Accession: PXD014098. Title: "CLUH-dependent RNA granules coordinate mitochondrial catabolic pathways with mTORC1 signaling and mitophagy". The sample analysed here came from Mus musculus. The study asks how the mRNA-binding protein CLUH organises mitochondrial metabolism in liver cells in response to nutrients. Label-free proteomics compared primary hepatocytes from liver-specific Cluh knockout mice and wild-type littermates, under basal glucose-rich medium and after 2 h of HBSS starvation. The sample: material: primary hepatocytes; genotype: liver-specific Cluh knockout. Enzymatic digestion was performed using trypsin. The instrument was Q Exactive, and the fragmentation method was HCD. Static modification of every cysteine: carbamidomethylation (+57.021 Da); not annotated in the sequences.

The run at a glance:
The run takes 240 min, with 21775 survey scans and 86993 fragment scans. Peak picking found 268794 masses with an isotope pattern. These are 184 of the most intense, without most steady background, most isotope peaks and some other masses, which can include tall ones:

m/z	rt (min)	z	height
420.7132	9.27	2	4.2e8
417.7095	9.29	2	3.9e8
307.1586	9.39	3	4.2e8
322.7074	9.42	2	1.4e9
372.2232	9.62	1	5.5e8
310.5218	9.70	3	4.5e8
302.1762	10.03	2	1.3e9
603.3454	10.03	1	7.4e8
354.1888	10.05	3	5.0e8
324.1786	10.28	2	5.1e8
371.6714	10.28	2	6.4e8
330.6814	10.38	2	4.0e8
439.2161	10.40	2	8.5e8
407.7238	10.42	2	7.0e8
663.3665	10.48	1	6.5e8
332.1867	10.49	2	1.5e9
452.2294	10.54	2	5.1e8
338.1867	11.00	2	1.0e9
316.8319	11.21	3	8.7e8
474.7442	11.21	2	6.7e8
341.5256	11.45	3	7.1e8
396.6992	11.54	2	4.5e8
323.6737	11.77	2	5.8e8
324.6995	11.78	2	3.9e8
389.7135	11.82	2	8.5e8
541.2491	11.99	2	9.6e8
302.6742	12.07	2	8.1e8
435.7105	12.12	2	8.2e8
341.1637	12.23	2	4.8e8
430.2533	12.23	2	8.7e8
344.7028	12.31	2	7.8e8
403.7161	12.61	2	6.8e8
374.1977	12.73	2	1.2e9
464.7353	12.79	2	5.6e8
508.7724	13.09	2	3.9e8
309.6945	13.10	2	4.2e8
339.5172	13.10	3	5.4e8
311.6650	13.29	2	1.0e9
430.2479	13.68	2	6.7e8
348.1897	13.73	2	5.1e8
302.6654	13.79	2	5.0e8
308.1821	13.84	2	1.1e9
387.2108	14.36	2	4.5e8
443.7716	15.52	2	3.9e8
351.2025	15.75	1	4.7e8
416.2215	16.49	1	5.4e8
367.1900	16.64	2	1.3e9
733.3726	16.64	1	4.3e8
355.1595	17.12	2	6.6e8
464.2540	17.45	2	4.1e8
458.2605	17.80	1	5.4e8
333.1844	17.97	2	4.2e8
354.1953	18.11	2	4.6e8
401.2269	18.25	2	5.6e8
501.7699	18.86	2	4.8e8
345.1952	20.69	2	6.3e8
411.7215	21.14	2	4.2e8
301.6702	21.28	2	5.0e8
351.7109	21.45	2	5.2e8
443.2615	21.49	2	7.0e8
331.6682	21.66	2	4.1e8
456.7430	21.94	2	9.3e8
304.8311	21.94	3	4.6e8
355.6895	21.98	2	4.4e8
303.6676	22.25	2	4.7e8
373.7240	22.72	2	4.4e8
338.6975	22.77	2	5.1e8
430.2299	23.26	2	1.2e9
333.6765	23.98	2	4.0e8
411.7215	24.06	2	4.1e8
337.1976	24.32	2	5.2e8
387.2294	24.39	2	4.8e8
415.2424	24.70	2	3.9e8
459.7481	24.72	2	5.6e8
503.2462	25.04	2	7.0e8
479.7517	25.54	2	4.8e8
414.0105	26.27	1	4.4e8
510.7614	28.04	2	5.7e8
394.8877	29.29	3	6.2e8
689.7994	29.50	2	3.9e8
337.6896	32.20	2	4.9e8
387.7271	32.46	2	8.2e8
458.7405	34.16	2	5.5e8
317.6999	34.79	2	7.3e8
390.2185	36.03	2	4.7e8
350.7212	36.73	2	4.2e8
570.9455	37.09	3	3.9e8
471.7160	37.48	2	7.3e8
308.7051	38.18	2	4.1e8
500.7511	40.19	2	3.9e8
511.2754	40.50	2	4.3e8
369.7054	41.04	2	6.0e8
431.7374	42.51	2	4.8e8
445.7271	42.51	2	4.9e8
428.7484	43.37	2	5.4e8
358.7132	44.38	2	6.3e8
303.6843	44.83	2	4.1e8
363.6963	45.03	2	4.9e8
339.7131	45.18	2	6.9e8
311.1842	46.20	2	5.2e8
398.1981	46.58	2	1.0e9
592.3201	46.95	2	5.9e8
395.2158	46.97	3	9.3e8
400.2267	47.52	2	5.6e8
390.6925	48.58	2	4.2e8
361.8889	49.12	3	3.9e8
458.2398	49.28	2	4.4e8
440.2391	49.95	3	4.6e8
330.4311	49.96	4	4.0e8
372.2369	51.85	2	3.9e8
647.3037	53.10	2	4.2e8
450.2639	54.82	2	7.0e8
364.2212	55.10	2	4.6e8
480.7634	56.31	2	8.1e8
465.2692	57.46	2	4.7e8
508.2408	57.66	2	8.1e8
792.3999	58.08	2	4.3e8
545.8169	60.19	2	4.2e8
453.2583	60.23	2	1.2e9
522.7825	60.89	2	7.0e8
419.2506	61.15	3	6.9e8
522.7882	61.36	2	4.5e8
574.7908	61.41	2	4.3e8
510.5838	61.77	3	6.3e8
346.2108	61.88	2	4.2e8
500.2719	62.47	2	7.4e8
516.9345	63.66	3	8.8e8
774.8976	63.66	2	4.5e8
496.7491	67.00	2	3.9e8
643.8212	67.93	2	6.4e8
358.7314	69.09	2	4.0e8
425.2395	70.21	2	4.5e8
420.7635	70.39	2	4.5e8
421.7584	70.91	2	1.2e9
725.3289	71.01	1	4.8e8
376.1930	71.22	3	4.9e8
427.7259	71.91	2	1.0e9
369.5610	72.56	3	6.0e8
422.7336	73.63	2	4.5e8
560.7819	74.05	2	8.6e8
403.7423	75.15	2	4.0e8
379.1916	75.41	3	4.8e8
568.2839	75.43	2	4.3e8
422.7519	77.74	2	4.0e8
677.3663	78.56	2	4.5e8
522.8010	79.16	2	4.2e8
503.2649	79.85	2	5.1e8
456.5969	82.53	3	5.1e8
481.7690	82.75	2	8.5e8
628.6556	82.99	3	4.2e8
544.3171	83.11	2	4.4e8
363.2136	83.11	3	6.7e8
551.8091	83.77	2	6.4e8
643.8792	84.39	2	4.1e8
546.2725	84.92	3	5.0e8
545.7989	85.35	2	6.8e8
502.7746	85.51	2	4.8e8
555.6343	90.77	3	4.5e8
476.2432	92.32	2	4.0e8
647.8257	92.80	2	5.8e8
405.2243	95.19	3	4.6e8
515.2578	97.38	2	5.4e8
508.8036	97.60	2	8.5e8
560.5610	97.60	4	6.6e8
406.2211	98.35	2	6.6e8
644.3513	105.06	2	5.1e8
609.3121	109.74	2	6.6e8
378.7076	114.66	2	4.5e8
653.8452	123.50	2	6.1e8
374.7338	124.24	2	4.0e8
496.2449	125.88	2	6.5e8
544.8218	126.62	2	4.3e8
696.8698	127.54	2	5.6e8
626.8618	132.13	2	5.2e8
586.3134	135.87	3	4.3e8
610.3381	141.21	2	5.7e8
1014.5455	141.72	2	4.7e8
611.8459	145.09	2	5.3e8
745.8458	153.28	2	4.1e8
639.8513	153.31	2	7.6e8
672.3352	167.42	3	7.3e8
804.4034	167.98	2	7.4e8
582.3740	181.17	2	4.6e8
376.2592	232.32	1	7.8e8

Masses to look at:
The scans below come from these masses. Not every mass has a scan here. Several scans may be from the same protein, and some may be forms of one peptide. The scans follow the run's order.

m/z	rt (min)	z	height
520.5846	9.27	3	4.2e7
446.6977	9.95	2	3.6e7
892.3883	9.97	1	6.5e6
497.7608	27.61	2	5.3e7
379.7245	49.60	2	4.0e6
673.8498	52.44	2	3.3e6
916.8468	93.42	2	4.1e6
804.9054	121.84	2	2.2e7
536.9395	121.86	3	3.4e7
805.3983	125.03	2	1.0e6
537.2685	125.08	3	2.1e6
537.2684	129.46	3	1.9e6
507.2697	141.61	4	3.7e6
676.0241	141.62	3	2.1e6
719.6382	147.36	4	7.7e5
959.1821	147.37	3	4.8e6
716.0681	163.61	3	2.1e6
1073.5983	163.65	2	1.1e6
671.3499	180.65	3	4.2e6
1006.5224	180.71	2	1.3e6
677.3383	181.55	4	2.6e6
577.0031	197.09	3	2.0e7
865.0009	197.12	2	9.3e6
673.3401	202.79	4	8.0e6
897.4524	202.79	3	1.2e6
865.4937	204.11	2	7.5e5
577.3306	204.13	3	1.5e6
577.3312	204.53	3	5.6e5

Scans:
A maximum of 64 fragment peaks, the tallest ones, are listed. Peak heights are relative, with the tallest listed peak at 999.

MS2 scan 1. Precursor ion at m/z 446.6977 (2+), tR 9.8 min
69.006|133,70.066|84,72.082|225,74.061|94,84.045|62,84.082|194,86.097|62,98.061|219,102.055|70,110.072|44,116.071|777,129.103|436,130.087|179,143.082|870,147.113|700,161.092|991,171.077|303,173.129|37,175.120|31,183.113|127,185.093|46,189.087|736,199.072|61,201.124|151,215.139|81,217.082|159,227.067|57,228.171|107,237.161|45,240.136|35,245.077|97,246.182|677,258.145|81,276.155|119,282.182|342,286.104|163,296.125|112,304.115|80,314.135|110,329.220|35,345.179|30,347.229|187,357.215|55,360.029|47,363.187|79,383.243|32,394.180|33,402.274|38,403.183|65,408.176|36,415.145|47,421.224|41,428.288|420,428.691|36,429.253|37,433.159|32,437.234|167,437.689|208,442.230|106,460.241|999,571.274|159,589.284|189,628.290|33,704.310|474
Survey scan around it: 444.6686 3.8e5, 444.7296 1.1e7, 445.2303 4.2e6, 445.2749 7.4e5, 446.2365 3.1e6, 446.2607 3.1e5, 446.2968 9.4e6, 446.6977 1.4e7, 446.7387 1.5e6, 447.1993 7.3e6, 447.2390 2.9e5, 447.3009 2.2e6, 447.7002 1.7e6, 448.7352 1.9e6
Possible sequences: {"STDEPSEK": "99%"}
Assigned peaks: immonium P = 70.066, immonium T = 74.061, immonium E-H2O = 84.045, immonium K-NH3 = 84.082, immonium E = 102.055, y1-H2O = 129.103, y1-NH3 = 130.087, y1 = 147.113, a2 = 161.092, b2-H2O = 171.077, internal PS = 185.093, b2 = 189.087, internal TD-H2O = 199.072, internal TD = 217.082, internal DE-H2O = 227.067, internal DE = 245.077, y2-H2O = 258.145, y2 = 276.155, b3-H2O = 286.104, internal EPS-H2O = 296.125, b3 = 304.115, internal EPS = 314.135, y3-H2O = 345.179, y3 = 363.187, y7-H2O++ = 394.180, y7++ = 403.183, b4-H2O = 415.145, b4 = 433.159, y4-H2O = 442.230, y4 = 460.241, y5-H2O = 571.274, y5 = 589.284, y6 = 704.310

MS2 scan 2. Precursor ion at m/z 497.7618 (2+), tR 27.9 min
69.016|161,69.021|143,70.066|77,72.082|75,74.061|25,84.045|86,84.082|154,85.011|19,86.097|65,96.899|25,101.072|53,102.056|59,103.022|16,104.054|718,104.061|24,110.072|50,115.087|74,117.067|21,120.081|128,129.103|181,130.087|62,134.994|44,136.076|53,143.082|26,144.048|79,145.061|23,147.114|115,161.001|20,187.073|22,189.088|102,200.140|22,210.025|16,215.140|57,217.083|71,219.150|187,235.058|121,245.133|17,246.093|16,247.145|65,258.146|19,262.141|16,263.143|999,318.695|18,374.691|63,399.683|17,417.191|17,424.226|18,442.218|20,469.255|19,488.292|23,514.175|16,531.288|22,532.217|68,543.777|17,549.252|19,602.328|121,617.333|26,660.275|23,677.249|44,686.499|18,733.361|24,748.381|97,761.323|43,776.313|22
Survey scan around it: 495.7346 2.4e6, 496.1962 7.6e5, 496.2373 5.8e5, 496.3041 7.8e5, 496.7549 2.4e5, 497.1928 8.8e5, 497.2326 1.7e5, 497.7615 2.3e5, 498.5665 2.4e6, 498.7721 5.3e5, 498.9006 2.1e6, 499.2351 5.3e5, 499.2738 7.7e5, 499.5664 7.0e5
Possible sequences: {"FVMEQGRK": "98%"}
Assigned peaks: immonium V = 72.082, immonium E-H2O = 84.045, immonium K-NH3 = 84.082, immonium Q = 101.072, immonium E = 102.056, immonium M = 104.054, immonium F = 120.081, y1-H2O = 129.103, y1-NH3 = 130.087, y1 = 147.114, a2 = 219.150, b2 = 247.145, y6++ = 374.691, y7++ = 424.226, y4 = 488.292, y5 = 617.333, y6 = 748.381
Probable co-eluting peptide: REMDQTMAANAQK (3+, m/z 498.57): b3 = 417.191, y5 = 531.288, b4 = 532.217, y6 = 602.328, b5 = 660.275, y7 = 733.361, b6 = 761.323

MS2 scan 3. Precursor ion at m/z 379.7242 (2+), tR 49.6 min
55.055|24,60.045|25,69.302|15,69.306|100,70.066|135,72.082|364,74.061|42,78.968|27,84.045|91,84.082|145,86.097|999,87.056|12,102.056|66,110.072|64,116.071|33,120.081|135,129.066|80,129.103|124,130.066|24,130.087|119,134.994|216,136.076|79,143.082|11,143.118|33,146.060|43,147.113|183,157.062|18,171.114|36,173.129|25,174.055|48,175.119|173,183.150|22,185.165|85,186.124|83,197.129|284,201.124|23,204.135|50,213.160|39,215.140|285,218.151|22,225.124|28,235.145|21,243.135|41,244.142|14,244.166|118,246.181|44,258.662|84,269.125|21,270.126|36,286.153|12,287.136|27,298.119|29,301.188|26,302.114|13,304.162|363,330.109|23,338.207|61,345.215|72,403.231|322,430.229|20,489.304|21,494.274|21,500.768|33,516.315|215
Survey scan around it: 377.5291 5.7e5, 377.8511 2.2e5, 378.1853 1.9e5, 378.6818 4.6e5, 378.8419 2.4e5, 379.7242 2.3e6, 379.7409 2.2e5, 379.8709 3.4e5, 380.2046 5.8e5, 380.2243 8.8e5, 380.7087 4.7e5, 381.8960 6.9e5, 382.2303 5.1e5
Possible sequences: not identified

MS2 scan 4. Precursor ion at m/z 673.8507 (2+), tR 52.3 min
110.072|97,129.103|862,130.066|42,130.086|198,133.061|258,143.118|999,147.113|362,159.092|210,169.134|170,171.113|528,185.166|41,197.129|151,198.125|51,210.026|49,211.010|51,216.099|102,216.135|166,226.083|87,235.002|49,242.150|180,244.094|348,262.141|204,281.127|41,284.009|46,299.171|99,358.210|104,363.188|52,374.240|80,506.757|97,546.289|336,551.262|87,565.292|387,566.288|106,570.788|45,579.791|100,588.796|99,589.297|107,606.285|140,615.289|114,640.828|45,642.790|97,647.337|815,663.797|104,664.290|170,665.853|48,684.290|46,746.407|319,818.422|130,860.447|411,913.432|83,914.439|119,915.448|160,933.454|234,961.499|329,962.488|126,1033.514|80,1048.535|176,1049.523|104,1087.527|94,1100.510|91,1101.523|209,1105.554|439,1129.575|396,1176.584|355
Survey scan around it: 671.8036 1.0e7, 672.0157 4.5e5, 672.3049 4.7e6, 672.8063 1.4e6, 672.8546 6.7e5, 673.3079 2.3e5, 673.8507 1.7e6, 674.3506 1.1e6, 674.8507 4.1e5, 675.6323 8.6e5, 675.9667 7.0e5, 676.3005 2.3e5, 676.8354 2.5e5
Possible sequences: {"GIAGSTNVTGDQVK": "99%"}
Assigned peaks: y1-H2O = 129.103, y1-NH3 = 130.086, a2 = 143.118, y1 = 147.113, b2 = 171.113, internal TN = 216.099, b3 = 242.150, internal DQ = 244.094, b4 = 299.171, y3 = 374.240, y5 = 546.289, y12-H2O++ = 579.791, y12++ = 588.796, y12++ M+1 = 589.297, y6 = 647.337, y7 = 746.407, y8 = 860.447, y9 = 961.499, y10 = 1048.535, b12 = 1101.523, y11 = 1105.554, y12 = 1176.584

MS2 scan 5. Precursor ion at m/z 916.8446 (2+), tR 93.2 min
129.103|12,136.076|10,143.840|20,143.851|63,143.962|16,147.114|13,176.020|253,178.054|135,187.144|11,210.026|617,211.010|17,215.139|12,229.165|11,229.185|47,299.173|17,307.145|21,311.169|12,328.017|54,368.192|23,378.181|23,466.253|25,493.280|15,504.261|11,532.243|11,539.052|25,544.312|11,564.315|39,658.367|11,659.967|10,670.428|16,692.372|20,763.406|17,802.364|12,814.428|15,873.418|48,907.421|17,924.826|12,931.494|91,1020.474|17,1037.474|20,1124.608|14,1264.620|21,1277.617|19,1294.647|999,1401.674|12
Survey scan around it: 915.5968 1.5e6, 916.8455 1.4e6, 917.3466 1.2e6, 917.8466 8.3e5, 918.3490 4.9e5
Possible sequences: no confident match

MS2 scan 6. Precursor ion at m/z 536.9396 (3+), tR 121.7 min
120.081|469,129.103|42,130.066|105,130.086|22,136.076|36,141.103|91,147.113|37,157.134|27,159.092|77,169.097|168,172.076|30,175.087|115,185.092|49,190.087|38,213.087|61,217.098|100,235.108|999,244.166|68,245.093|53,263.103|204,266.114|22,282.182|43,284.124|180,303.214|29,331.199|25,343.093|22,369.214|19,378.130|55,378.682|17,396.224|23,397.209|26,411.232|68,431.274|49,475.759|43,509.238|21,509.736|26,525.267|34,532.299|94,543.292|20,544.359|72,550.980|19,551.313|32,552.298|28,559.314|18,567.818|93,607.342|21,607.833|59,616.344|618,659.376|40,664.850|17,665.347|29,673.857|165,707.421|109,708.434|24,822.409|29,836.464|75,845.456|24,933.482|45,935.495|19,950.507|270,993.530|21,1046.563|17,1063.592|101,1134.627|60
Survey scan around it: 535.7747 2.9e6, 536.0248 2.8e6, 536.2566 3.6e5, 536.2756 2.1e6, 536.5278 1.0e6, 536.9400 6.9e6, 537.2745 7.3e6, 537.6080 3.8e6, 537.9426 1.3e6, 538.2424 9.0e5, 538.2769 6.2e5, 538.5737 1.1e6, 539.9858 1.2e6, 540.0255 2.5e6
Possible sequences: {"DFDPAINEYLQRK": "99%"}
Assigned peaks: immonium F = 120.081, y1-H2O = 129.103, y1-NH3 = 130.086, immonium Y = 136.076, internal PA-CO = 141.103, y1 = 147.113, internal PA = 169.097, internal DP-CO = 185.092, internal DP = 213.087, a2 = 235.108, b2-H2O = 245.093, b2 = 263.103, internal PAI = 282.182, internal DPA = 284.124, y2 = 303.214, b3 = 378.130, internal PAIN = 396.224, internal DPAI = 397.209, y10+++ = 411.232, y3 = 431.274, y7++ = 475.759, internal PAINE = 525.267, y8++ = 532.299, y4 = 544.359, y9++ = 567.818, y10-H2O++ = 607.342, y10-NH3++ = 607.833, y10++ = 616.344, y11-H2O++ = 664.850, y11-NH3++ = 665.347, y11++ = 673.857, y5 = 707.421, y6 = 836.464, y7-NH3 = 933.482, y7 = 950.507, y8-NH3 = 1046.563, y8 = 1063.592, y9 = 1134.627

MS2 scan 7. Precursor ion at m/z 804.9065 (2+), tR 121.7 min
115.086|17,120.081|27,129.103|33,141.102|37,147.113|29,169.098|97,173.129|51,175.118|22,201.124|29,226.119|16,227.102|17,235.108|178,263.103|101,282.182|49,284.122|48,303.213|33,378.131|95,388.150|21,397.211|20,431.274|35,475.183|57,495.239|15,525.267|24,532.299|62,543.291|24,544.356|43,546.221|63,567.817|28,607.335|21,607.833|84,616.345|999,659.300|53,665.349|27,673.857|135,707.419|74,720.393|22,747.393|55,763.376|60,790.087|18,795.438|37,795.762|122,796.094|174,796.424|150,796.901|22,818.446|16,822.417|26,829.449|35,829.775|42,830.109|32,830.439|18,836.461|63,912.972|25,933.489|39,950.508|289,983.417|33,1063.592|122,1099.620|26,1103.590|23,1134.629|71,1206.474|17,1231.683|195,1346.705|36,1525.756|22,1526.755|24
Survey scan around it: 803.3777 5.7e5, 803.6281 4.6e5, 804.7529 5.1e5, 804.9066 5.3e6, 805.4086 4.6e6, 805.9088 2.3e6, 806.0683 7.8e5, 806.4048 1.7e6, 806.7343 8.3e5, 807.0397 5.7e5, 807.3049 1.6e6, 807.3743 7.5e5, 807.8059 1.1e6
The same neutral mass as scan 6, in a different charge state and at about the same time. The peaks in common include that scan's y6, y7, y8, y8++, y9, y9++, y10++ and y11++.
Possible sequences: {"DFDPAINEYLQRK": "99%"}
Assigned peaks: immonium F = 120.081, y1-H2O = 129.103, internal PA-CO = 141.102, y1 = 147.113, internal PA = 169.098, a2 = 235.108, b2 = 263.103, internal PAI = 282.182, y2 = 303.213, b3 = 378.131, internal DPAI = 397.211, y3 = 431.274, b4 = 475.183, internal PAINE = 525.267, y8++ = 532.299, y4 = 544.356, b5 = 546.221, y9++ = 567.817, y10-H2O++ = 607.335, y10-NH3++ = 607.833, y10++ = 616.345, b6 = 659.300, y11-NH3++ = 665.349, y11++ = 673.857, y5 = 707.419, y12++ = 747.393, y6-H2O = 818.446, y6 = 836.461, y7-NH3 = 933.489, y7 = 950.508, y8 = 1063.592, y9 = 1134.629, y10 = 1231.683, y11 = 1346.705

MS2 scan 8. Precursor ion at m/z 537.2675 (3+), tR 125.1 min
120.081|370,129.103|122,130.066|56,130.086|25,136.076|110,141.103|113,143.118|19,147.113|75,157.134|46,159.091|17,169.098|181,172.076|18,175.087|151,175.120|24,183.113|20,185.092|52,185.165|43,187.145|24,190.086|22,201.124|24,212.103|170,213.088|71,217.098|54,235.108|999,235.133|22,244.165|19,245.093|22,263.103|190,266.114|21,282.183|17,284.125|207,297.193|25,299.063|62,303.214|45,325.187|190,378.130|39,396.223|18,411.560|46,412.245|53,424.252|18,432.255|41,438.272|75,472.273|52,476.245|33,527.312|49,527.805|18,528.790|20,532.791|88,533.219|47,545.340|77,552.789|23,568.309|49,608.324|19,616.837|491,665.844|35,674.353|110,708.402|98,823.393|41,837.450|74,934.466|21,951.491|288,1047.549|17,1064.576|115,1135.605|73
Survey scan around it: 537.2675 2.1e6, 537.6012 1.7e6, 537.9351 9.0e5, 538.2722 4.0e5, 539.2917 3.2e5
Compared with scan 7, the neutral mass is about 0.98 Da heavier. The peaks in common include scan 7's b2, b3, y1 and y2. Moved by the same mass: scan 7's y3 to 432.255, y4 to 545.340, y5 to 708.402, y6 to 837.450, y7 to 951.491.
Possible sequences: {"DFDPAINEYLQ[Deamidated]RK": "99%"}
Assigned peaks: immonium F = 120.081, y1-H2O = 129.103, y1-NH3 = 130.086, immonium Y = 136.076, internal PA-CO = 141.103, y1 = 147.113, internal PA = 169.098, internal DP-CO = 185.092, internal DP = 213.088, a2 = 235.108, b2-H2O = 245.093, b2 = 263.103, internal PAI = 282.183, internal DPA = 284.125, y2 = 303.214, b3 = 378.130, internal PAIN = 396.223, y10+++ = 411.560, y3 = 432.255, y7++ = 476.245, y8++ = 532.791, y4 = 545.340, y9++ = 568.309, y10-NH3++ = 608.324, y10++ = 616.837, y11-NH3++ = 665.844, y11++ = 674.353, y5 = 708.402, y6 = 837.450, y7-NH3 = 934.466, y7 = 951.491, y8-NH3 = 1047.549, y8 = 1064.576, y9 = 1135.605

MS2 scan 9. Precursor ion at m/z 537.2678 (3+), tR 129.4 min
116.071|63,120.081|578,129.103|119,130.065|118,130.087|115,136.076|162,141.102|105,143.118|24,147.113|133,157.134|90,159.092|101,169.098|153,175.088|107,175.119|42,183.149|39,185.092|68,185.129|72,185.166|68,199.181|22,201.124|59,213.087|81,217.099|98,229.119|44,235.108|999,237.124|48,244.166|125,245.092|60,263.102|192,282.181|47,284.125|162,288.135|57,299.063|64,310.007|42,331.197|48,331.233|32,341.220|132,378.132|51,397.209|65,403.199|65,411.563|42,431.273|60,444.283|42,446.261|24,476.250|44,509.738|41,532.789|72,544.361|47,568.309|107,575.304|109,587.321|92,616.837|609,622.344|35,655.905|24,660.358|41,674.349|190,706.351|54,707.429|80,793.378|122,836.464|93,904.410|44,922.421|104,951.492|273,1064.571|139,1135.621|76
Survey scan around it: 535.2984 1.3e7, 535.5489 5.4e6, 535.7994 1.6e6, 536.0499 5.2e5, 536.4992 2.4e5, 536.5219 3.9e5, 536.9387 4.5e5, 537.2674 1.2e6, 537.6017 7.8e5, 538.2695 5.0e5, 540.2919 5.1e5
Same precursor as scan 8, but 4 min later. A modification may sit on another residue here, which would move the fragments between the two sites. Recurring here: that scan's y7++, y8, y8++, y9, y9++, y10++, y10+++ and y11++.
Possible sequences: {"DFDPAIN[Deamidated]EYLQRK": "99%"}
Assigned peaks: immonium F = 120.081, y1-H2O = 129.103, y1-NH3 = 130.087, immonium Y = 136.076, internal PA-CO = 141.102, y1 = 147.113, internal AI-CO = 157.134, internal PA = 169.098, internal DP-CO = 185.092, internal AI = 185.129, internal IN[Deamidated]-CO = 201.124, internal DP = 213.087, internal IN[Deamidated] = 229.119, a2 = 235.108, b2-H2O = 245.092, b2 = 263.102, internal PAI = 282.181, internal DPA = 284.125, b3 = 378.132, internal DPAI = 397.209, y10+++ = 411.563, y3 = 431.273, y7++ = 476.250, y8++ = 532.789, y4 = 544.361, y9++ = 568.309, y10++ = 616.837, y11++ = 674.349, y5 = 707.429, y6 = 836.464, y7 = 951.492, y8 = 1064.571, y9 = 1135.621

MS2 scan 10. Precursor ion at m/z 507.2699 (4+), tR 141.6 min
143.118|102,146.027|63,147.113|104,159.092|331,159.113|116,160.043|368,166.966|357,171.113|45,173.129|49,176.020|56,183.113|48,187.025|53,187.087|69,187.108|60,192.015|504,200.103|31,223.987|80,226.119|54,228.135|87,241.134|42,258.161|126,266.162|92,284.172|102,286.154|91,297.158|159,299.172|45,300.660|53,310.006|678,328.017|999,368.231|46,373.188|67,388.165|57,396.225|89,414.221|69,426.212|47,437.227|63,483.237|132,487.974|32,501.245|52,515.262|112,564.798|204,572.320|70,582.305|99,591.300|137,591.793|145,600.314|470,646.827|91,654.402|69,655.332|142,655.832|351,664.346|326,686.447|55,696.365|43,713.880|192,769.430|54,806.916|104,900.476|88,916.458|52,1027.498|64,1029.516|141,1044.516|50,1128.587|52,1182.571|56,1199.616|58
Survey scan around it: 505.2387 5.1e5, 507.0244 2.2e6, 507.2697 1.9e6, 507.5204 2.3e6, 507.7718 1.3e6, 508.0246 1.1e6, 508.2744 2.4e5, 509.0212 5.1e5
Possible sequences: {"AGVSVWVQAVEMDRTLHK": "99%"}
Assigned peaks: internal AV-CO = 143.118, y1 = 147.113, immonium W = 159.092, internal VS-CO = 159.113, internal AV = 171.113, internal VS = 187.108, internal QA = 200.103, b3 = 228.135, internal VW-CO = 258.161, y2-H2O = 266.162, y2 = 284.172, internal VW = 286.154, b4-H2O = 297.158, internal VQA = 299.172, internal SVW = 373.188, b5-H2O = 396.225, y8++ = 515.262, y9++ = 564.798, a6 = 572.320, b6-H2O = 582.305, b6 = 600.314, y5 = 654.402, y11-H2O++ = 655.332, y11-NH3++ = 655.832, y11++ = 664.346, y12++ = 713.880, y6 = 769.430, y13++ = 806.916, y7 = 900.476, y8 = 1029.516, y9 = 1128.587, y10 = 1199.616

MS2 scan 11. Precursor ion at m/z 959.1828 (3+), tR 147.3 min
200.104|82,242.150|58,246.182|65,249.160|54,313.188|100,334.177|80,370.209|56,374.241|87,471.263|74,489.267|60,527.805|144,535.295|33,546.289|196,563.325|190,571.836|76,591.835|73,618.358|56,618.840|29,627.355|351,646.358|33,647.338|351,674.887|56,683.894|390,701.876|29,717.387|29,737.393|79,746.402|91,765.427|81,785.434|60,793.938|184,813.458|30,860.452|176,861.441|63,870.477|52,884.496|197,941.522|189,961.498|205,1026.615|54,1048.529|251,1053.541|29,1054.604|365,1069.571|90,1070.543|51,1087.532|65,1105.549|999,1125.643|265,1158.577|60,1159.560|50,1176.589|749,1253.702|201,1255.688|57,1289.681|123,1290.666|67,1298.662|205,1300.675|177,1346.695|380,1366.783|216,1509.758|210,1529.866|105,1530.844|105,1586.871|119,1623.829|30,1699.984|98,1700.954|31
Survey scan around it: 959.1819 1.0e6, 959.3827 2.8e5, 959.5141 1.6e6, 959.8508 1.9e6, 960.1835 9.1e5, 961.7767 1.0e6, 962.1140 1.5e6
Relative to scan 4, this peptide measures about 1528.84 Da heavier. Shared peaks include scan 4's y5, y6, y7, y8, y9, y10, y11 and y12.
Possible sequences: {"AISSAVRQAGIAQLYGIAGSTNVTGDQVK": "99%"}
Assigned peaks: internal QA = 200.104, internal QL = 242.150, y2 = 246.182, internal IAQ = 313.188, internal LYG = 334.177, internal QAGI = 370.209, y3 = 374.241, b10++ = 471.263, y4 = 489.267, b11++ = 527.805, y5 = 546.289, b12++ = 563.325, b13-NH3++ = 618.840, b13++ = 627.355, y6 = 647.338, b14-H2O++ = 674.887, b14++ = 683.894, y7 = 746.402, b15++ = 765.427, b16++ = 793.938, b8 = 813.458, y8 = 860.452, b9 = 884.496, b10 = 941.522, y9 = 961.498, a11 = 1026.615, y10 = 1048.529, b11 = 1054.604, y11-H2O = 1087.532, y11 = 1105.549, b12 = 1125.643, y12-H2O = 1158.577, y12-NH3 = 1159.560, y12 = 1176.589, b13 = 1253.702, y13 = 1289.681, y14 = 1346.695, b14 = 1366.783, y15 = 1509.758, b16 = 1586.871

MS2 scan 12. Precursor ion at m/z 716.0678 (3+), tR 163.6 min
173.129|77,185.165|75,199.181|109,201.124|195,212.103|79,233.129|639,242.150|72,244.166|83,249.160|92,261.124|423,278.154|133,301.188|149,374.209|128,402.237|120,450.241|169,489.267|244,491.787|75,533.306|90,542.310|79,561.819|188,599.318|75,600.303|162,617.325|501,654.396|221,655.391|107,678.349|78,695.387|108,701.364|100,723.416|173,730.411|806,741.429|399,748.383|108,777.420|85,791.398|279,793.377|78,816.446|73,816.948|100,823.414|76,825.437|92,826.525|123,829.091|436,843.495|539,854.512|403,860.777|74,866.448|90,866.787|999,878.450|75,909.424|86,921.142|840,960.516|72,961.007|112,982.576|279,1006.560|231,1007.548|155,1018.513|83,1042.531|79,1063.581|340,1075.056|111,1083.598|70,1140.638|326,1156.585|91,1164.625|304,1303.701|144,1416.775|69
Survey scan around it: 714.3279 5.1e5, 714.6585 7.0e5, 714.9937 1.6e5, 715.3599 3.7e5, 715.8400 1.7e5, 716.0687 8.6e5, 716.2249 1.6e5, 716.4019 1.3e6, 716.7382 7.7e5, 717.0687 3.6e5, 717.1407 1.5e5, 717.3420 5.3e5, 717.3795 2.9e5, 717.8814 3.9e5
Possible sequences: {"DLVRAVSIQTGYLIQSTGPK": "99%"}
Assigned peaks: a2 = 201.124, internal IQ = 242.150, y2 = 244.166, y3 = 301.188, y4 = 402.237, y5 = 489.267, b9++ = 491.787, b10-H2O++ = 533.306, b10++ = 542.310, b11-H2O++ = 561.819, y6-H2O = 599.318, y6-NH3 = 600.303, y6 = 617.325, b6 = 654.396, b7-H2O = 723.416, y7 = 730.411, b7 = 741.429, y8 = 843.495, b8 = 854.512, b9 = 982.576, y9 = 1006.560, y10 = 1063.581, b11 = 1140.638, y11 = 1164.625, b12 = 1303.701, b13 = 1416.775

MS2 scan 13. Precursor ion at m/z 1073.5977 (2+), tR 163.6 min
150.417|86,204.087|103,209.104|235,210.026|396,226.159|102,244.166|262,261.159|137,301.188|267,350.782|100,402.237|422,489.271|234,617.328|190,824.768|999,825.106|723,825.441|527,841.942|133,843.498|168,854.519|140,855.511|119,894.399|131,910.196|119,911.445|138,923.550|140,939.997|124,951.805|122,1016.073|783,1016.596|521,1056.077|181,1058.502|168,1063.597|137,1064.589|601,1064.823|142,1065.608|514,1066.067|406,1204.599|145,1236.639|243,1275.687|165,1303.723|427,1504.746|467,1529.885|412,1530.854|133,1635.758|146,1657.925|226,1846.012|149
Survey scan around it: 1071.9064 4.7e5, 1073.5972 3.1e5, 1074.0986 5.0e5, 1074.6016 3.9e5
Same neutral mass as scan 12, in a different charge state and at about the same time. The peaks in common include that scan's b12, y2, y3, y4, y5, y6, y8 and y10.
Possible sequences: {"DLVRAVSIQTGYLIQSTGPK": "90%"}
Assigned peaks: y2 = 244.166, y3 = 301.188, y4 = 402.237, y5 = 489.271, y6 = 617.328, y8 = 843.498, b8 = 854.519, y19++ = 1016.073, y10 = 1063.597, precursor-H2O++ = 1064.589, b10-H2O = 1065.608, b12 = 1303.723, b14 = 1529.885, b15 = 1657.925, b17 = 1846.012

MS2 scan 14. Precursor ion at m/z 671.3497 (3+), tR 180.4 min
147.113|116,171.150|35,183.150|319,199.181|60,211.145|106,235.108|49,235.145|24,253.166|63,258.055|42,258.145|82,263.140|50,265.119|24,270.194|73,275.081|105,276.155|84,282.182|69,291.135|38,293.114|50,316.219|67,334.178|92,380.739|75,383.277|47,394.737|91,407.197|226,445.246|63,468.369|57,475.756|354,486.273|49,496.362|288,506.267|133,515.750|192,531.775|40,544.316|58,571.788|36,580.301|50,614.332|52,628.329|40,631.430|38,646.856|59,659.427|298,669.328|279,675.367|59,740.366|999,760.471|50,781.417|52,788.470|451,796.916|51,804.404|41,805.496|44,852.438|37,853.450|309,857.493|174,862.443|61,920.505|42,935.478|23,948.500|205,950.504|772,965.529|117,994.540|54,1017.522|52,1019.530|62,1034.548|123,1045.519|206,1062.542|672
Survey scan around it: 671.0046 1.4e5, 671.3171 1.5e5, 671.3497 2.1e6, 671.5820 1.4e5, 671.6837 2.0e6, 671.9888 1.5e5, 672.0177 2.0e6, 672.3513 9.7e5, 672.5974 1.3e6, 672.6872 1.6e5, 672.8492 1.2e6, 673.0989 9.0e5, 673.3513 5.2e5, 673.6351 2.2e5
Possible sequences: {"LRLLYECNPIAYVMEK": "99%"}
Assigned peaks: y1 = 147.113, internal PI-CO = 183.150, internal PI = 211.145, internal AY = 235.108, internal YV-CO = 235.145, b2-NH3 = 253.166, y2-H2O = 258.145, internal YV = 263.140, internal YE-CO = 265.119, b2 = 270.194, internal CN = 275.081, y2 = 276.155, internal PIA = 282.182, internal YE = 293.114, internal AYV = 334.178, b3 = 383.277, b6++ = 394.737, y3 = 407.197, internal PIAY = 445.246, a4 = 468.369, y8++ = 475.756, b4 = 496.362, y4 = 506.267, b8++ = 531.775, internal PIAYV = 544.316, b9-NH3++ = 571.788, b9++ = 580.301, b10-NH3++ = 628.329, a5 = 631.430, b5 = 659.427, y5 = 669.328, y6 = 740.366, a6 = 760.471, b6 = 788.470, y7 = 853.450, a7 = 920.505, b7 = 948.500, y8 = 950.504, a8 = 1034.548, b8-NH3 = 1045.519, b8 = 1062.542

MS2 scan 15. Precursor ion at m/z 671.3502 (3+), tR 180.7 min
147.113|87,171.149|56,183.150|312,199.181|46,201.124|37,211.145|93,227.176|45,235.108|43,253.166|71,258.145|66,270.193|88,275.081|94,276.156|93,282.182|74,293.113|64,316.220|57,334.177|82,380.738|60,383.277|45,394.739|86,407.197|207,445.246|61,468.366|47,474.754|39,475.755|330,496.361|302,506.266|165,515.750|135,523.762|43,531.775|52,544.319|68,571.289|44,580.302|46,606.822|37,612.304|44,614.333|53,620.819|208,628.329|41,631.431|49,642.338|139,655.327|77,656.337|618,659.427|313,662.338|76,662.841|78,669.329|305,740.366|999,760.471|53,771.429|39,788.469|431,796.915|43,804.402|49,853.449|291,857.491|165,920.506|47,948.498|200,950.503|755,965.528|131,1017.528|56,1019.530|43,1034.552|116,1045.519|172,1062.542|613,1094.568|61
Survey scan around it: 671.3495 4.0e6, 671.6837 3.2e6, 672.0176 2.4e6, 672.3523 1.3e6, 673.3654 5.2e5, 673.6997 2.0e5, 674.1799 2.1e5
Same precursor as scan 14 and at about the same time. The peaks in common include scan 14's y2, y3, y4, y5, y6, y7, y8 and y8++.
Possible sequences: {"LRLLYECNPIAYVMEK": "99%"}
Assigned peaks: y1 = 147.113, internal PI-CO = 183.150, internal LL-CO = 199.181, internal PI = 211.145, internal LL = 227.176, internal AY = 235.108, b2-NH3 = 253.166, y2-H2O = 258.145, b2 = 270.193, internal CN = 275.081, y2 = 276.156, internal PIA = 282.182, internal YE = 293.113, internal AYV = 334.177, b3 = 383.277, b6++ = 394.739, y3 = 407.197, internal PIAY = 445.246, a4 = 468.366, b7++ = 474.754, y8++ = 475.755, b4 = 496.361, y4 = 506.266, b8++ = 531.775, b9++ = 580.302, b10-NH3++ = 628.329, a5 = 631.431, b5 = 659.427, y5 = 669.329, y6 = 740.366, a6 = 760.471, b6 = 788.469, y7 = 853.449, a7 = 920.506, b7 = 948.498, y8 = 950.503, a8 = 1034.552, b8-NH3 = 1045.519, b8 = 1062.542

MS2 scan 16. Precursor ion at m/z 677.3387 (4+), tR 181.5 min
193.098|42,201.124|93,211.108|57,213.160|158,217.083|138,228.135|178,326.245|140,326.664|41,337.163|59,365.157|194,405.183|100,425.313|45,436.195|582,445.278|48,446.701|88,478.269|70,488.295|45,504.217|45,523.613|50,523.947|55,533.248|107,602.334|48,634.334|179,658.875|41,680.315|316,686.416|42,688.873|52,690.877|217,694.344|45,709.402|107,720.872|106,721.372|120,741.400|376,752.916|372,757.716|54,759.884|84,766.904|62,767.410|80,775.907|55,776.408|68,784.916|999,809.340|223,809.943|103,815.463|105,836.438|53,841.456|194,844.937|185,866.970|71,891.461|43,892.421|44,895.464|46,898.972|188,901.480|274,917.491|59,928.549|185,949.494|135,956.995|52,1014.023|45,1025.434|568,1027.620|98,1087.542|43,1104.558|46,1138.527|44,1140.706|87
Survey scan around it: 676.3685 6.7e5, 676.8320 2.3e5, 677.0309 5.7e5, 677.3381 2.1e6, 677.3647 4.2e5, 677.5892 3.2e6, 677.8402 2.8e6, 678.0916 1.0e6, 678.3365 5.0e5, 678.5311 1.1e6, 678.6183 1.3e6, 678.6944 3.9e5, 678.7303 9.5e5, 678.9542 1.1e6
Possible sequences: {"[Acetyl]-ANHAPFETDISTLTRFVM[Oxidation]EQGRK": "99%"}
Assigned peaks: internal IS = 201.124, internal TD = 217.083, a3 = 337.163, b3 = 365.157, b7++ = 405.183, b4 = 436.195, b8-H2O++ = 446.701, y4 = 488.295, b9-H2O++ = 504.217, y13+++ = 523.613, y13+++ M+1 = 523.947, b5 = 533.248, y10-CH4SO++ = 602.334, y10++ = 634.334, y11-CH4SO++ = 658.875, b6 = 680.315, y11++ = 690.877, y12-CH4SO++ = 709.402, y12++ = 741.400, y13-CH4SO++ = 752.916, y19+++ = 757.716, y13-H2O++ = 775.907, y13-NH3++ = 776.408, y13++ = 784.916, y14++ = 841.456, y15-CH4SO++ = 866.970, y15++ = 898.972, y16-CH4SO++ = 917.491, y16++ = 949.494, y17++ = 1014.023, b9 = 1025.434, y18++ = 1087.542, b10 = 1138.527

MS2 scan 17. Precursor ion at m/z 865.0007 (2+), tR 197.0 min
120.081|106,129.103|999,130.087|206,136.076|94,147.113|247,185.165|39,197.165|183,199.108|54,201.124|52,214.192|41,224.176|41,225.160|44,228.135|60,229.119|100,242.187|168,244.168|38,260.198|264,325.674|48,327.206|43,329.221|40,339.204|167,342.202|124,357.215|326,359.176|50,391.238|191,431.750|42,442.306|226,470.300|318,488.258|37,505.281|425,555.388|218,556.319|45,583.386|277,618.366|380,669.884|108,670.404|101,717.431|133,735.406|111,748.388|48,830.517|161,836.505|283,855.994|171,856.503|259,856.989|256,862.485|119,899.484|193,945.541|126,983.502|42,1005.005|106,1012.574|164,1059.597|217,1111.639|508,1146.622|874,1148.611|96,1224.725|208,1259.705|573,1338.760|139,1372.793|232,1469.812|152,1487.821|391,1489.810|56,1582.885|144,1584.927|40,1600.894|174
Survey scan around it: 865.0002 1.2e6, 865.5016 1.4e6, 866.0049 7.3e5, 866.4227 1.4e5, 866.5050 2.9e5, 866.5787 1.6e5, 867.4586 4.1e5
Possible sequences: {"KLDILSNDLVINMLK": "99%"}
Assigned peaks: y1-H2O = 129.103, y1-NH3 = 130.087, y1 = 147.113, internal LS = 201.124, a2 = 214.192, b2-H2O = 224.176, b2-NH3 = 225.160, internal IN = 228.135, internal LD = 229.119, b2 = 242.187, y2 = 260.198, internal VIN = 327.206, a3 = 329.221, b3-H2O = 339.204, internal LDI = 342.202, b3 = 357.215, internal INM = 359.176, y3 = 391.238, a4 = 442.306, b4 = 470.300, y4-NH3 = 488.258, y4 = 505.281, a5 = 555.388, b10++ = 556.319, b5 = 583.386, y5 = 618.366, b12++ = 669.884, y6 = 717.431, b13++ = 735.406, y7 = 830.517, precursor-H2O++ = 855.994, precursor-H2O++ M+1 = 856.503, b8 = 899.484, y8 = 945.541, b9 = 1012.574, y9 = 1059.597, b10 = 1111.639, y10 = 1146.622, b11 = 1224.725, y11 = 1259.705, b12 = 1338.760, y12 = 1372.793, b13 = 1469.812, y13 = 1487.821, b14 = 1582.885, y14 = 1600.894

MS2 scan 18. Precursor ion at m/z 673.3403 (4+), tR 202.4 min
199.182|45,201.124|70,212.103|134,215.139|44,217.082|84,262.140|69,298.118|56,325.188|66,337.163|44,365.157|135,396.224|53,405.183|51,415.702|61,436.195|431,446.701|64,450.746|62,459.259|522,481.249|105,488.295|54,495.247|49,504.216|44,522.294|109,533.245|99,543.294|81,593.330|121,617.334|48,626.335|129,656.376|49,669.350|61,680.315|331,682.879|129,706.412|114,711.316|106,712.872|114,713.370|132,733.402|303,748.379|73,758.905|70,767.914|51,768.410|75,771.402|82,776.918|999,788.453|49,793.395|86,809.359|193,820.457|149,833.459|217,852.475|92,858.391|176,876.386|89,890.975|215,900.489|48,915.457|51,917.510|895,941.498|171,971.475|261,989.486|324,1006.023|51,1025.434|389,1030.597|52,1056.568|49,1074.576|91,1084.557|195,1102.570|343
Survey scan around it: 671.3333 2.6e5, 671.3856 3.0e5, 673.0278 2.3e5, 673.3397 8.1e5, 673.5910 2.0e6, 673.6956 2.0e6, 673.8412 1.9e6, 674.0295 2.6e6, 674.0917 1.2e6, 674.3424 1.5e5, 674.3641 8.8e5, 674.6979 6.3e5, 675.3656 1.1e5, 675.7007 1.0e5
Compared with scan 16, this peptide measures about 15.99 Da lighter. Recurring here: that scan's b3, b4, b5, b6, b7++, b9 and y4. Shifted by that mass, divided by the ion's charge: that scan's y10++ to 626.335, y11++ to 682.879, y12++ to 733.402, y13++ to 776.918, y14++ to 833.459.
Possible sequences: {"[Acetyl]-ANHAPFETDISTLTRFVMEQGRK": "99%"}
Assigned peaks: internal IS = 201.124, internal TL = 215.139, internal TD = 217.082, a3 = 337.163, b3 = 365.157, b7++ = 405.183, b4 = 436.195, b8-H2O++ = 446.701, y4 = 488.295, b9-H2O++ = 504.216, b5 = 533.245, y5 = 617.334, y10++ = 626.335, b6 = 680.315, y11++ = 682.879, y12++ = 733.402, y6 = 748.379, y13-H2O++ = 767.914, y13-NH3++ = 768.410, y13++ = 776.918, b7 = 809.359, y14++ = 833.459, y15++ = 890.975, y16++ = 941.498, y17++ = 1006.023, b9 = 1025.434
Probable co-eluting peptide: EWQERFLIPNLAFIDK (3+, m/z 673.70): y2 = 262.140, y4 = 522.294, y5 = 593.330, y6 = 706.412, y7 = 820.457, y8 = 917.510, b7 = 989.486, y9 = 1030.597, b8 = 1102.570

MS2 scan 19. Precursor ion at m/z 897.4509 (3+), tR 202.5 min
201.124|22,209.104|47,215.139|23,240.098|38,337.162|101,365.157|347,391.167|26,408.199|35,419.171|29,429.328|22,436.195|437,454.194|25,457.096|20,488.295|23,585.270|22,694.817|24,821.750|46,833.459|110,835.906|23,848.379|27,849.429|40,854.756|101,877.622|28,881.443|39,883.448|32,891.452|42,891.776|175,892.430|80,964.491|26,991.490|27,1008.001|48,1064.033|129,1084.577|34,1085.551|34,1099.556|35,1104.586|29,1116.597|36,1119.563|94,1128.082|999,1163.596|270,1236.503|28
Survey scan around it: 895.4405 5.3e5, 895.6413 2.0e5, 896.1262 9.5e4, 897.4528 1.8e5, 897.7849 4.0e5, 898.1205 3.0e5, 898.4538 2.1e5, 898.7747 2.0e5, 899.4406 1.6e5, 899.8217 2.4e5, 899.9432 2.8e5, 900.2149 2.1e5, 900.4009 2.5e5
The same neutral mass as scan 18, in a different charge state and at about the same time. Shared peaks include scan 18's b3, b4, y4 and y14++.
Possible sequences: {"[Acetyl]-ANHAPFETDISTLTRFVMEQGRK": "60%"}
Assigned peaks: internal IS = 201.124, internal HA = 209.104, internal TL = 215.139, a3 = 337.162, b3 = 365.157, a4 = 408.199, b4-NH3 = 419.171, b4 = 436.195, y4 = 488.295, y21+++ = 821.750, y14++ = 833.459, precursor-H2O+++ = 891.452, precursor-NH3+++ = 891.776, y19-NH3++ = 1119.563, y19++ = 1128.082, y20++ = 1163.596

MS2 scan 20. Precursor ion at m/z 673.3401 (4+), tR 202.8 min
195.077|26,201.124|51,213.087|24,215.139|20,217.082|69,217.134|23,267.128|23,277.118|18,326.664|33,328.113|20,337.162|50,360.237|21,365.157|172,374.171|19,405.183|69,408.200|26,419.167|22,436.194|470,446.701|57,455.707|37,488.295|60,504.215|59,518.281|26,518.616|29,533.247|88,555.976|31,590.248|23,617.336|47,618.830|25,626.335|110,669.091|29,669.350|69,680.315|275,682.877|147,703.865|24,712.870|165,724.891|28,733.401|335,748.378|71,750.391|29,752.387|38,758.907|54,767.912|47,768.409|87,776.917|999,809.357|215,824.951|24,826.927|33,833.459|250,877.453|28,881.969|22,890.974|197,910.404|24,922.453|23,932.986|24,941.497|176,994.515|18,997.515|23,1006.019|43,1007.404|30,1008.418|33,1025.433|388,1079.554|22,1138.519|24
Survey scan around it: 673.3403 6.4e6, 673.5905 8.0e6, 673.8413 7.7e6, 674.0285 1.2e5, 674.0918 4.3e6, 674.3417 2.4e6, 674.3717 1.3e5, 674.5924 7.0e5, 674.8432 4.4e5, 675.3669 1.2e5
The same precursor as scan 18 and at about the same time. The peaks in common include that scan's y10++, y11++, y12++, y13++, y14++, y15++, y16++ and y17++.
Possible sequences: {"[Acetyl]-ANHAPFETDISTLTRFVMEQGRK": "99%"}
Assigned peaks: internal IS = 201.124, internal TL = 215.139, internal TD = 217.082, b5++ = 267.128, internal FE = 277.118, a3 = 337.162, y3 = 360.237, b3 = 365.157, internal PFE = 374.171, b7++ = 405.183, a4 = 408.200, b4-NH3 = 419.167, b4 = 436.194, b8-H2O++ = 446.701, b8++ = 455.707, y4 = 488.295, b9-H2O++ = 504.215, y13+++ = 518.281, y13+++ M+1 = 518.616, b5 = 533.247, y14+++ = 555.976, internal PFETD = 590.248, y5 = 617.336, y10++ = 626.335, b6 = 680.315, y11++ = 682.877, y12-NH3++ = 724.891, y12++ = 733.401, y6 = 748.378, y19+++ = 752.387, y13-H2O++ = 767.912, y13-NH3++ = 768.409, y13++ = 776.917, b7 = 809.357, y14-NH3++ = 824.951, y14++ = 833.459, y15-H2O++ = 881.969, y15++ = 890.974, b8 = 910.404, b16++ = 922.453, y16-NH3++ = 932.986, y16++ = 941.497, y8 = 994.515, y17++ = 1006.019, b9 = 1025.433, y18++ = 1079.554, b10 = 1138.519

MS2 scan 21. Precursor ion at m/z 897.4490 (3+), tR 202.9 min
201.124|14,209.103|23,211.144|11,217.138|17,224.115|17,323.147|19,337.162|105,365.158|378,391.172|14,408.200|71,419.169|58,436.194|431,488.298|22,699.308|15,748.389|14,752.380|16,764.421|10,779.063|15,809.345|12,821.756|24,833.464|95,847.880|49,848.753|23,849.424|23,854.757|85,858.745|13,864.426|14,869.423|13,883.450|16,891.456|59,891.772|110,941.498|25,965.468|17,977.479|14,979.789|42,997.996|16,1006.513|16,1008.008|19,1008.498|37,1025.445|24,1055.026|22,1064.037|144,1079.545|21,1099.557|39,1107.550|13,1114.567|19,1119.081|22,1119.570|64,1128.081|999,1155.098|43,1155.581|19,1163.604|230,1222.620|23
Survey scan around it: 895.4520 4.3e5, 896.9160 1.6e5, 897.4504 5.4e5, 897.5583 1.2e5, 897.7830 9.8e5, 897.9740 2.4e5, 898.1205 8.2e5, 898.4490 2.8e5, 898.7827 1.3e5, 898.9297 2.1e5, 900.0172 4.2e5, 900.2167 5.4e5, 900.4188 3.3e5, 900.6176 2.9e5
The same neutral mass as scan 20, at another charge and at about the same time. Recurring here: that scan's b4, b7, b9, y4, y6, y14++, y16++ and y18++.
Possible sequences: {"[Acetyl]-ANHAPFETDISTLTRFVMEQGRK": "90%"}
Assigned peaks: internal IS = 201.124, internal HA = 209.103, internal NHA = 323.147, a3 = 337.162, b3 = 365.158, a4 = 408.200, b4-NH3 = 419.169, b4 = 436.194, y4 = 488.298, y6 = 748.389, b7 = 809.345, y21+++ = 821.756, y14++ = 833.464, precursor-H2O+++ = 891.456, precursor-NH3+++ = 891.772, y16++ = 941.498, y8-NH3 = 977.479, b9 = 1025.445, y18++ = 1079.545, y19-H2O++ = 1119.081, y19-NH3++ = 1119.570, y19++ = 1128.081, y20-NH3++ = 1155.098, y20++ = 1163.604

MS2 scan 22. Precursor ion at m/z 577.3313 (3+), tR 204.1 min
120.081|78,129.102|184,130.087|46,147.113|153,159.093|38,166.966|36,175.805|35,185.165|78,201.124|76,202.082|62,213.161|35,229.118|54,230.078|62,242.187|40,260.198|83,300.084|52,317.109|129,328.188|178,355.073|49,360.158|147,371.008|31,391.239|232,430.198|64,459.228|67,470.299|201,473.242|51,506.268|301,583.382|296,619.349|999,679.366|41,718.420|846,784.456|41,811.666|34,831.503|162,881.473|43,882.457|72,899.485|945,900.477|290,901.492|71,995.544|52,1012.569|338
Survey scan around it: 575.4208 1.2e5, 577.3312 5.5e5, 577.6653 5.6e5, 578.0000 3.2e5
Compared with scan 17, the neutral mass is about 0.99 Da heavier. Shared peaks include that scan's b2, b4, b5, b8, b9, y1, y2 and y3. Moved by the same mass: scan 17's y4 to 506.268, y5 to 619.349, y6 to 718.420, y7 to 831.503.
Possible sequences: {"KLDILSNDLVIN[Deamidated]MLK": "99%"}
Assigned peaks: y1-H2O = 129.102, y1-NH3 = 130.087, y1 = 147.113, internal LV-CO = 185.165, internal LS = 201.124, internal SN = 202.082, internal LV = 213.161, internal LD = 229.118, internal ND = 230.078, b2 = 242.187, y2 = 260.198, internal SND = 317.109, internal DLV = 328.188, internal IN[Deamidated]M = 360.158, y3 = 391.239, internal VIN[Deamidated]M = 459.228, b4 = 470.299, internal IN[Deamidated]ML = 473.242, y4 = 506.268, b5 = 583.382, y5 = 619.349, y6 = 718.420, b7 = 784.456, y7 = 831.503, b8-H2O = 881.473, b8-NH3 = 882.457, b8 = 899.485, b9-NH3 = 995.544, b9 = 1012.569

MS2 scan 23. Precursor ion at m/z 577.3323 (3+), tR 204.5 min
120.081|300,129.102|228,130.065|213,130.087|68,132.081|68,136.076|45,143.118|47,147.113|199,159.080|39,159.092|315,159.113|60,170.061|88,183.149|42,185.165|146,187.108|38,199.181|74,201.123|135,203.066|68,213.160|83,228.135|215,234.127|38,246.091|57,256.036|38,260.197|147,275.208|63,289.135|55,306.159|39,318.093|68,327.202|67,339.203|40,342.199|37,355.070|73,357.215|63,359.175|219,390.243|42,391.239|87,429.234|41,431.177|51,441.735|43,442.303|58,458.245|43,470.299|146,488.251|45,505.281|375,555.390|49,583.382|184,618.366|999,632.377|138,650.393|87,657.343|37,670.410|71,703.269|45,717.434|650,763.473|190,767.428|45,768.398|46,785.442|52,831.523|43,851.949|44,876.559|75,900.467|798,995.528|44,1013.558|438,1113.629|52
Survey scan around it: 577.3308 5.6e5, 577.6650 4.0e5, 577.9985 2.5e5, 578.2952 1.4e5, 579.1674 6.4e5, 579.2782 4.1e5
Same precursor as scan 22 and at about the same time. A modification may sit on another residue here, which would move the fragments between the two sites. Shared peaks include that scan's b4, b5, y1, y2 and y3.
Possible sequences: {"KLDILSN[Deamidated]DLVINMLK": "99%"}
Assigned peaks: y1-H2O = 129.102, y1-NH3 = 130.087, y1 = 147.113, internal LV-CO = 185.165, internal LS = 201.123, internal SN[Deamidated] = 203.066, internal LV = 213.160, internal IN = 228.135, internal NM = 246.091, y2 = 260.197, internal SN[Deamidated]D = 318.093, internal VIN = 327.202, b3-H2O = 339.203, b3 = 357.215, internal INM = 359.175, y3 = 391.239, internal DILS = 429.234, internal LSN[Deamidated]D = 431.177, b8-H2O++ = 441.735, a4 = 442.303, internal VINM = 458.245, b4 = 470.299, y4-NH3 = 488.251, y4 = 505.281, a5 = 555.390, b5 = 583.382, y5 = 618.366, b6 = 670.410, y6 = 717.434, b7-H2O = 767.428, b7 = 785.442, b8 = 900.467, b9 = 1013.558

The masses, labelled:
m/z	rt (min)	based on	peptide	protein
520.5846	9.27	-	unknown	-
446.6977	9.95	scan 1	STDEPSEK	Fbp1
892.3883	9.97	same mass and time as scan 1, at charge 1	STDEPSEK	Fbp1
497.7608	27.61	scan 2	FVMEQGRK	Fbp1
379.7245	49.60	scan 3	unknown	-
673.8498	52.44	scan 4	GIAGSTNVTGDQVK	Fbp1
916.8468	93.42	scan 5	unknown	-
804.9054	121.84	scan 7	DFDPAINEYLQRK	Fbp1
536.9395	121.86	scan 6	DFDPAINEYLQRK	Fbp1
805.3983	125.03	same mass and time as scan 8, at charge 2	DFDPAINEYLQ[Deamidated]RK	Fbp1
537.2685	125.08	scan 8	DFDPAINEYLQ[Deamidated]RK	Fbp1
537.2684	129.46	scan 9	DFDPAIN[Deamidated]EYLQRK	Fbp1
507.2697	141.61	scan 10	AGVSVWVQAVEMDRTLHK	Stard10
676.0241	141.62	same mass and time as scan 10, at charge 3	AGVSVWVQAVEMDRTLHK	Stard10
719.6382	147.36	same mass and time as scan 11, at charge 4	AISSAVRQAGIAQLYGIAGSTNVTGDQVK	Fbp1
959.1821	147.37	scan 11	AISSAVRQAGIAQLYGIAGSTNVTGDQVK	Fbp1
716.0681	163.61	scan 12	DLVRAVSIQTGYLIQSTGPK	Stard10
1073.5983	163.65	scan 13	DLVRAVSIQTGYLIQSTGPK	Stard10
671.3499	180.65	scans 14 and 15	LRLLYECNPIAYVMEK	Fbp1
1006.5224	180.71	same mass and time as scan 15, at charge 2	LRLLYECNPIAYVMEK	Fbp1
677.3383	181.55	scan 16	[Acetyl]-ANHAPFETDISTLTRFVM[Oxidation]EQGRK	Fbp1
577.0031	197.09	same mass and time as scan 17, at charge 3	KLDILSNDLVINMLK	Fbp1
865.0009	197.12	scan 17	KLDILSNDLVINMLK	Fbp1
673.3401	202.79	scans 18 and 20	[Acetyl]-ANHAPFETDISTLTRFVMEQGRK	Fbp1
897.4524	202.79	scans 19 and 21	[Acetyl]-ANHAPFETDISTLTRFVMEQGRK	Fbp1
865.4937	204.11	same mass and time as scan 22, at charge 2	KLDILSNDLVIN[Deamidated]MLK	Fbp1
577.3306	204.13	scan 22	KLDILSNDLVIN[Deamidated]MLK	Fbp1
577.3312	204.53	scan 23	KLDILSN[Deamidated]DLVINMLK	Fbp1

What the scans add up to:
- Scans 1, 2, 4, 6, 7, 8, 9, 11, 14, 15, 16, 17, 18, 20, 21, 22 and 23: 8 peptides of Fructose-1,6-bisphosphatase 1 (Fbp1, Q9QXD6). These scans cover residues 2-24, 44-87, 144-151, 219-231 and 276-291 of its 338 residues. Scan 19 may belong here too.
- Scans 10, 12 and 13: 2 peptides of START domain-containing protein 10 (Stard10, Q9JMD3). These scans cover residues 50-67 and 160-179 of its 291 residues.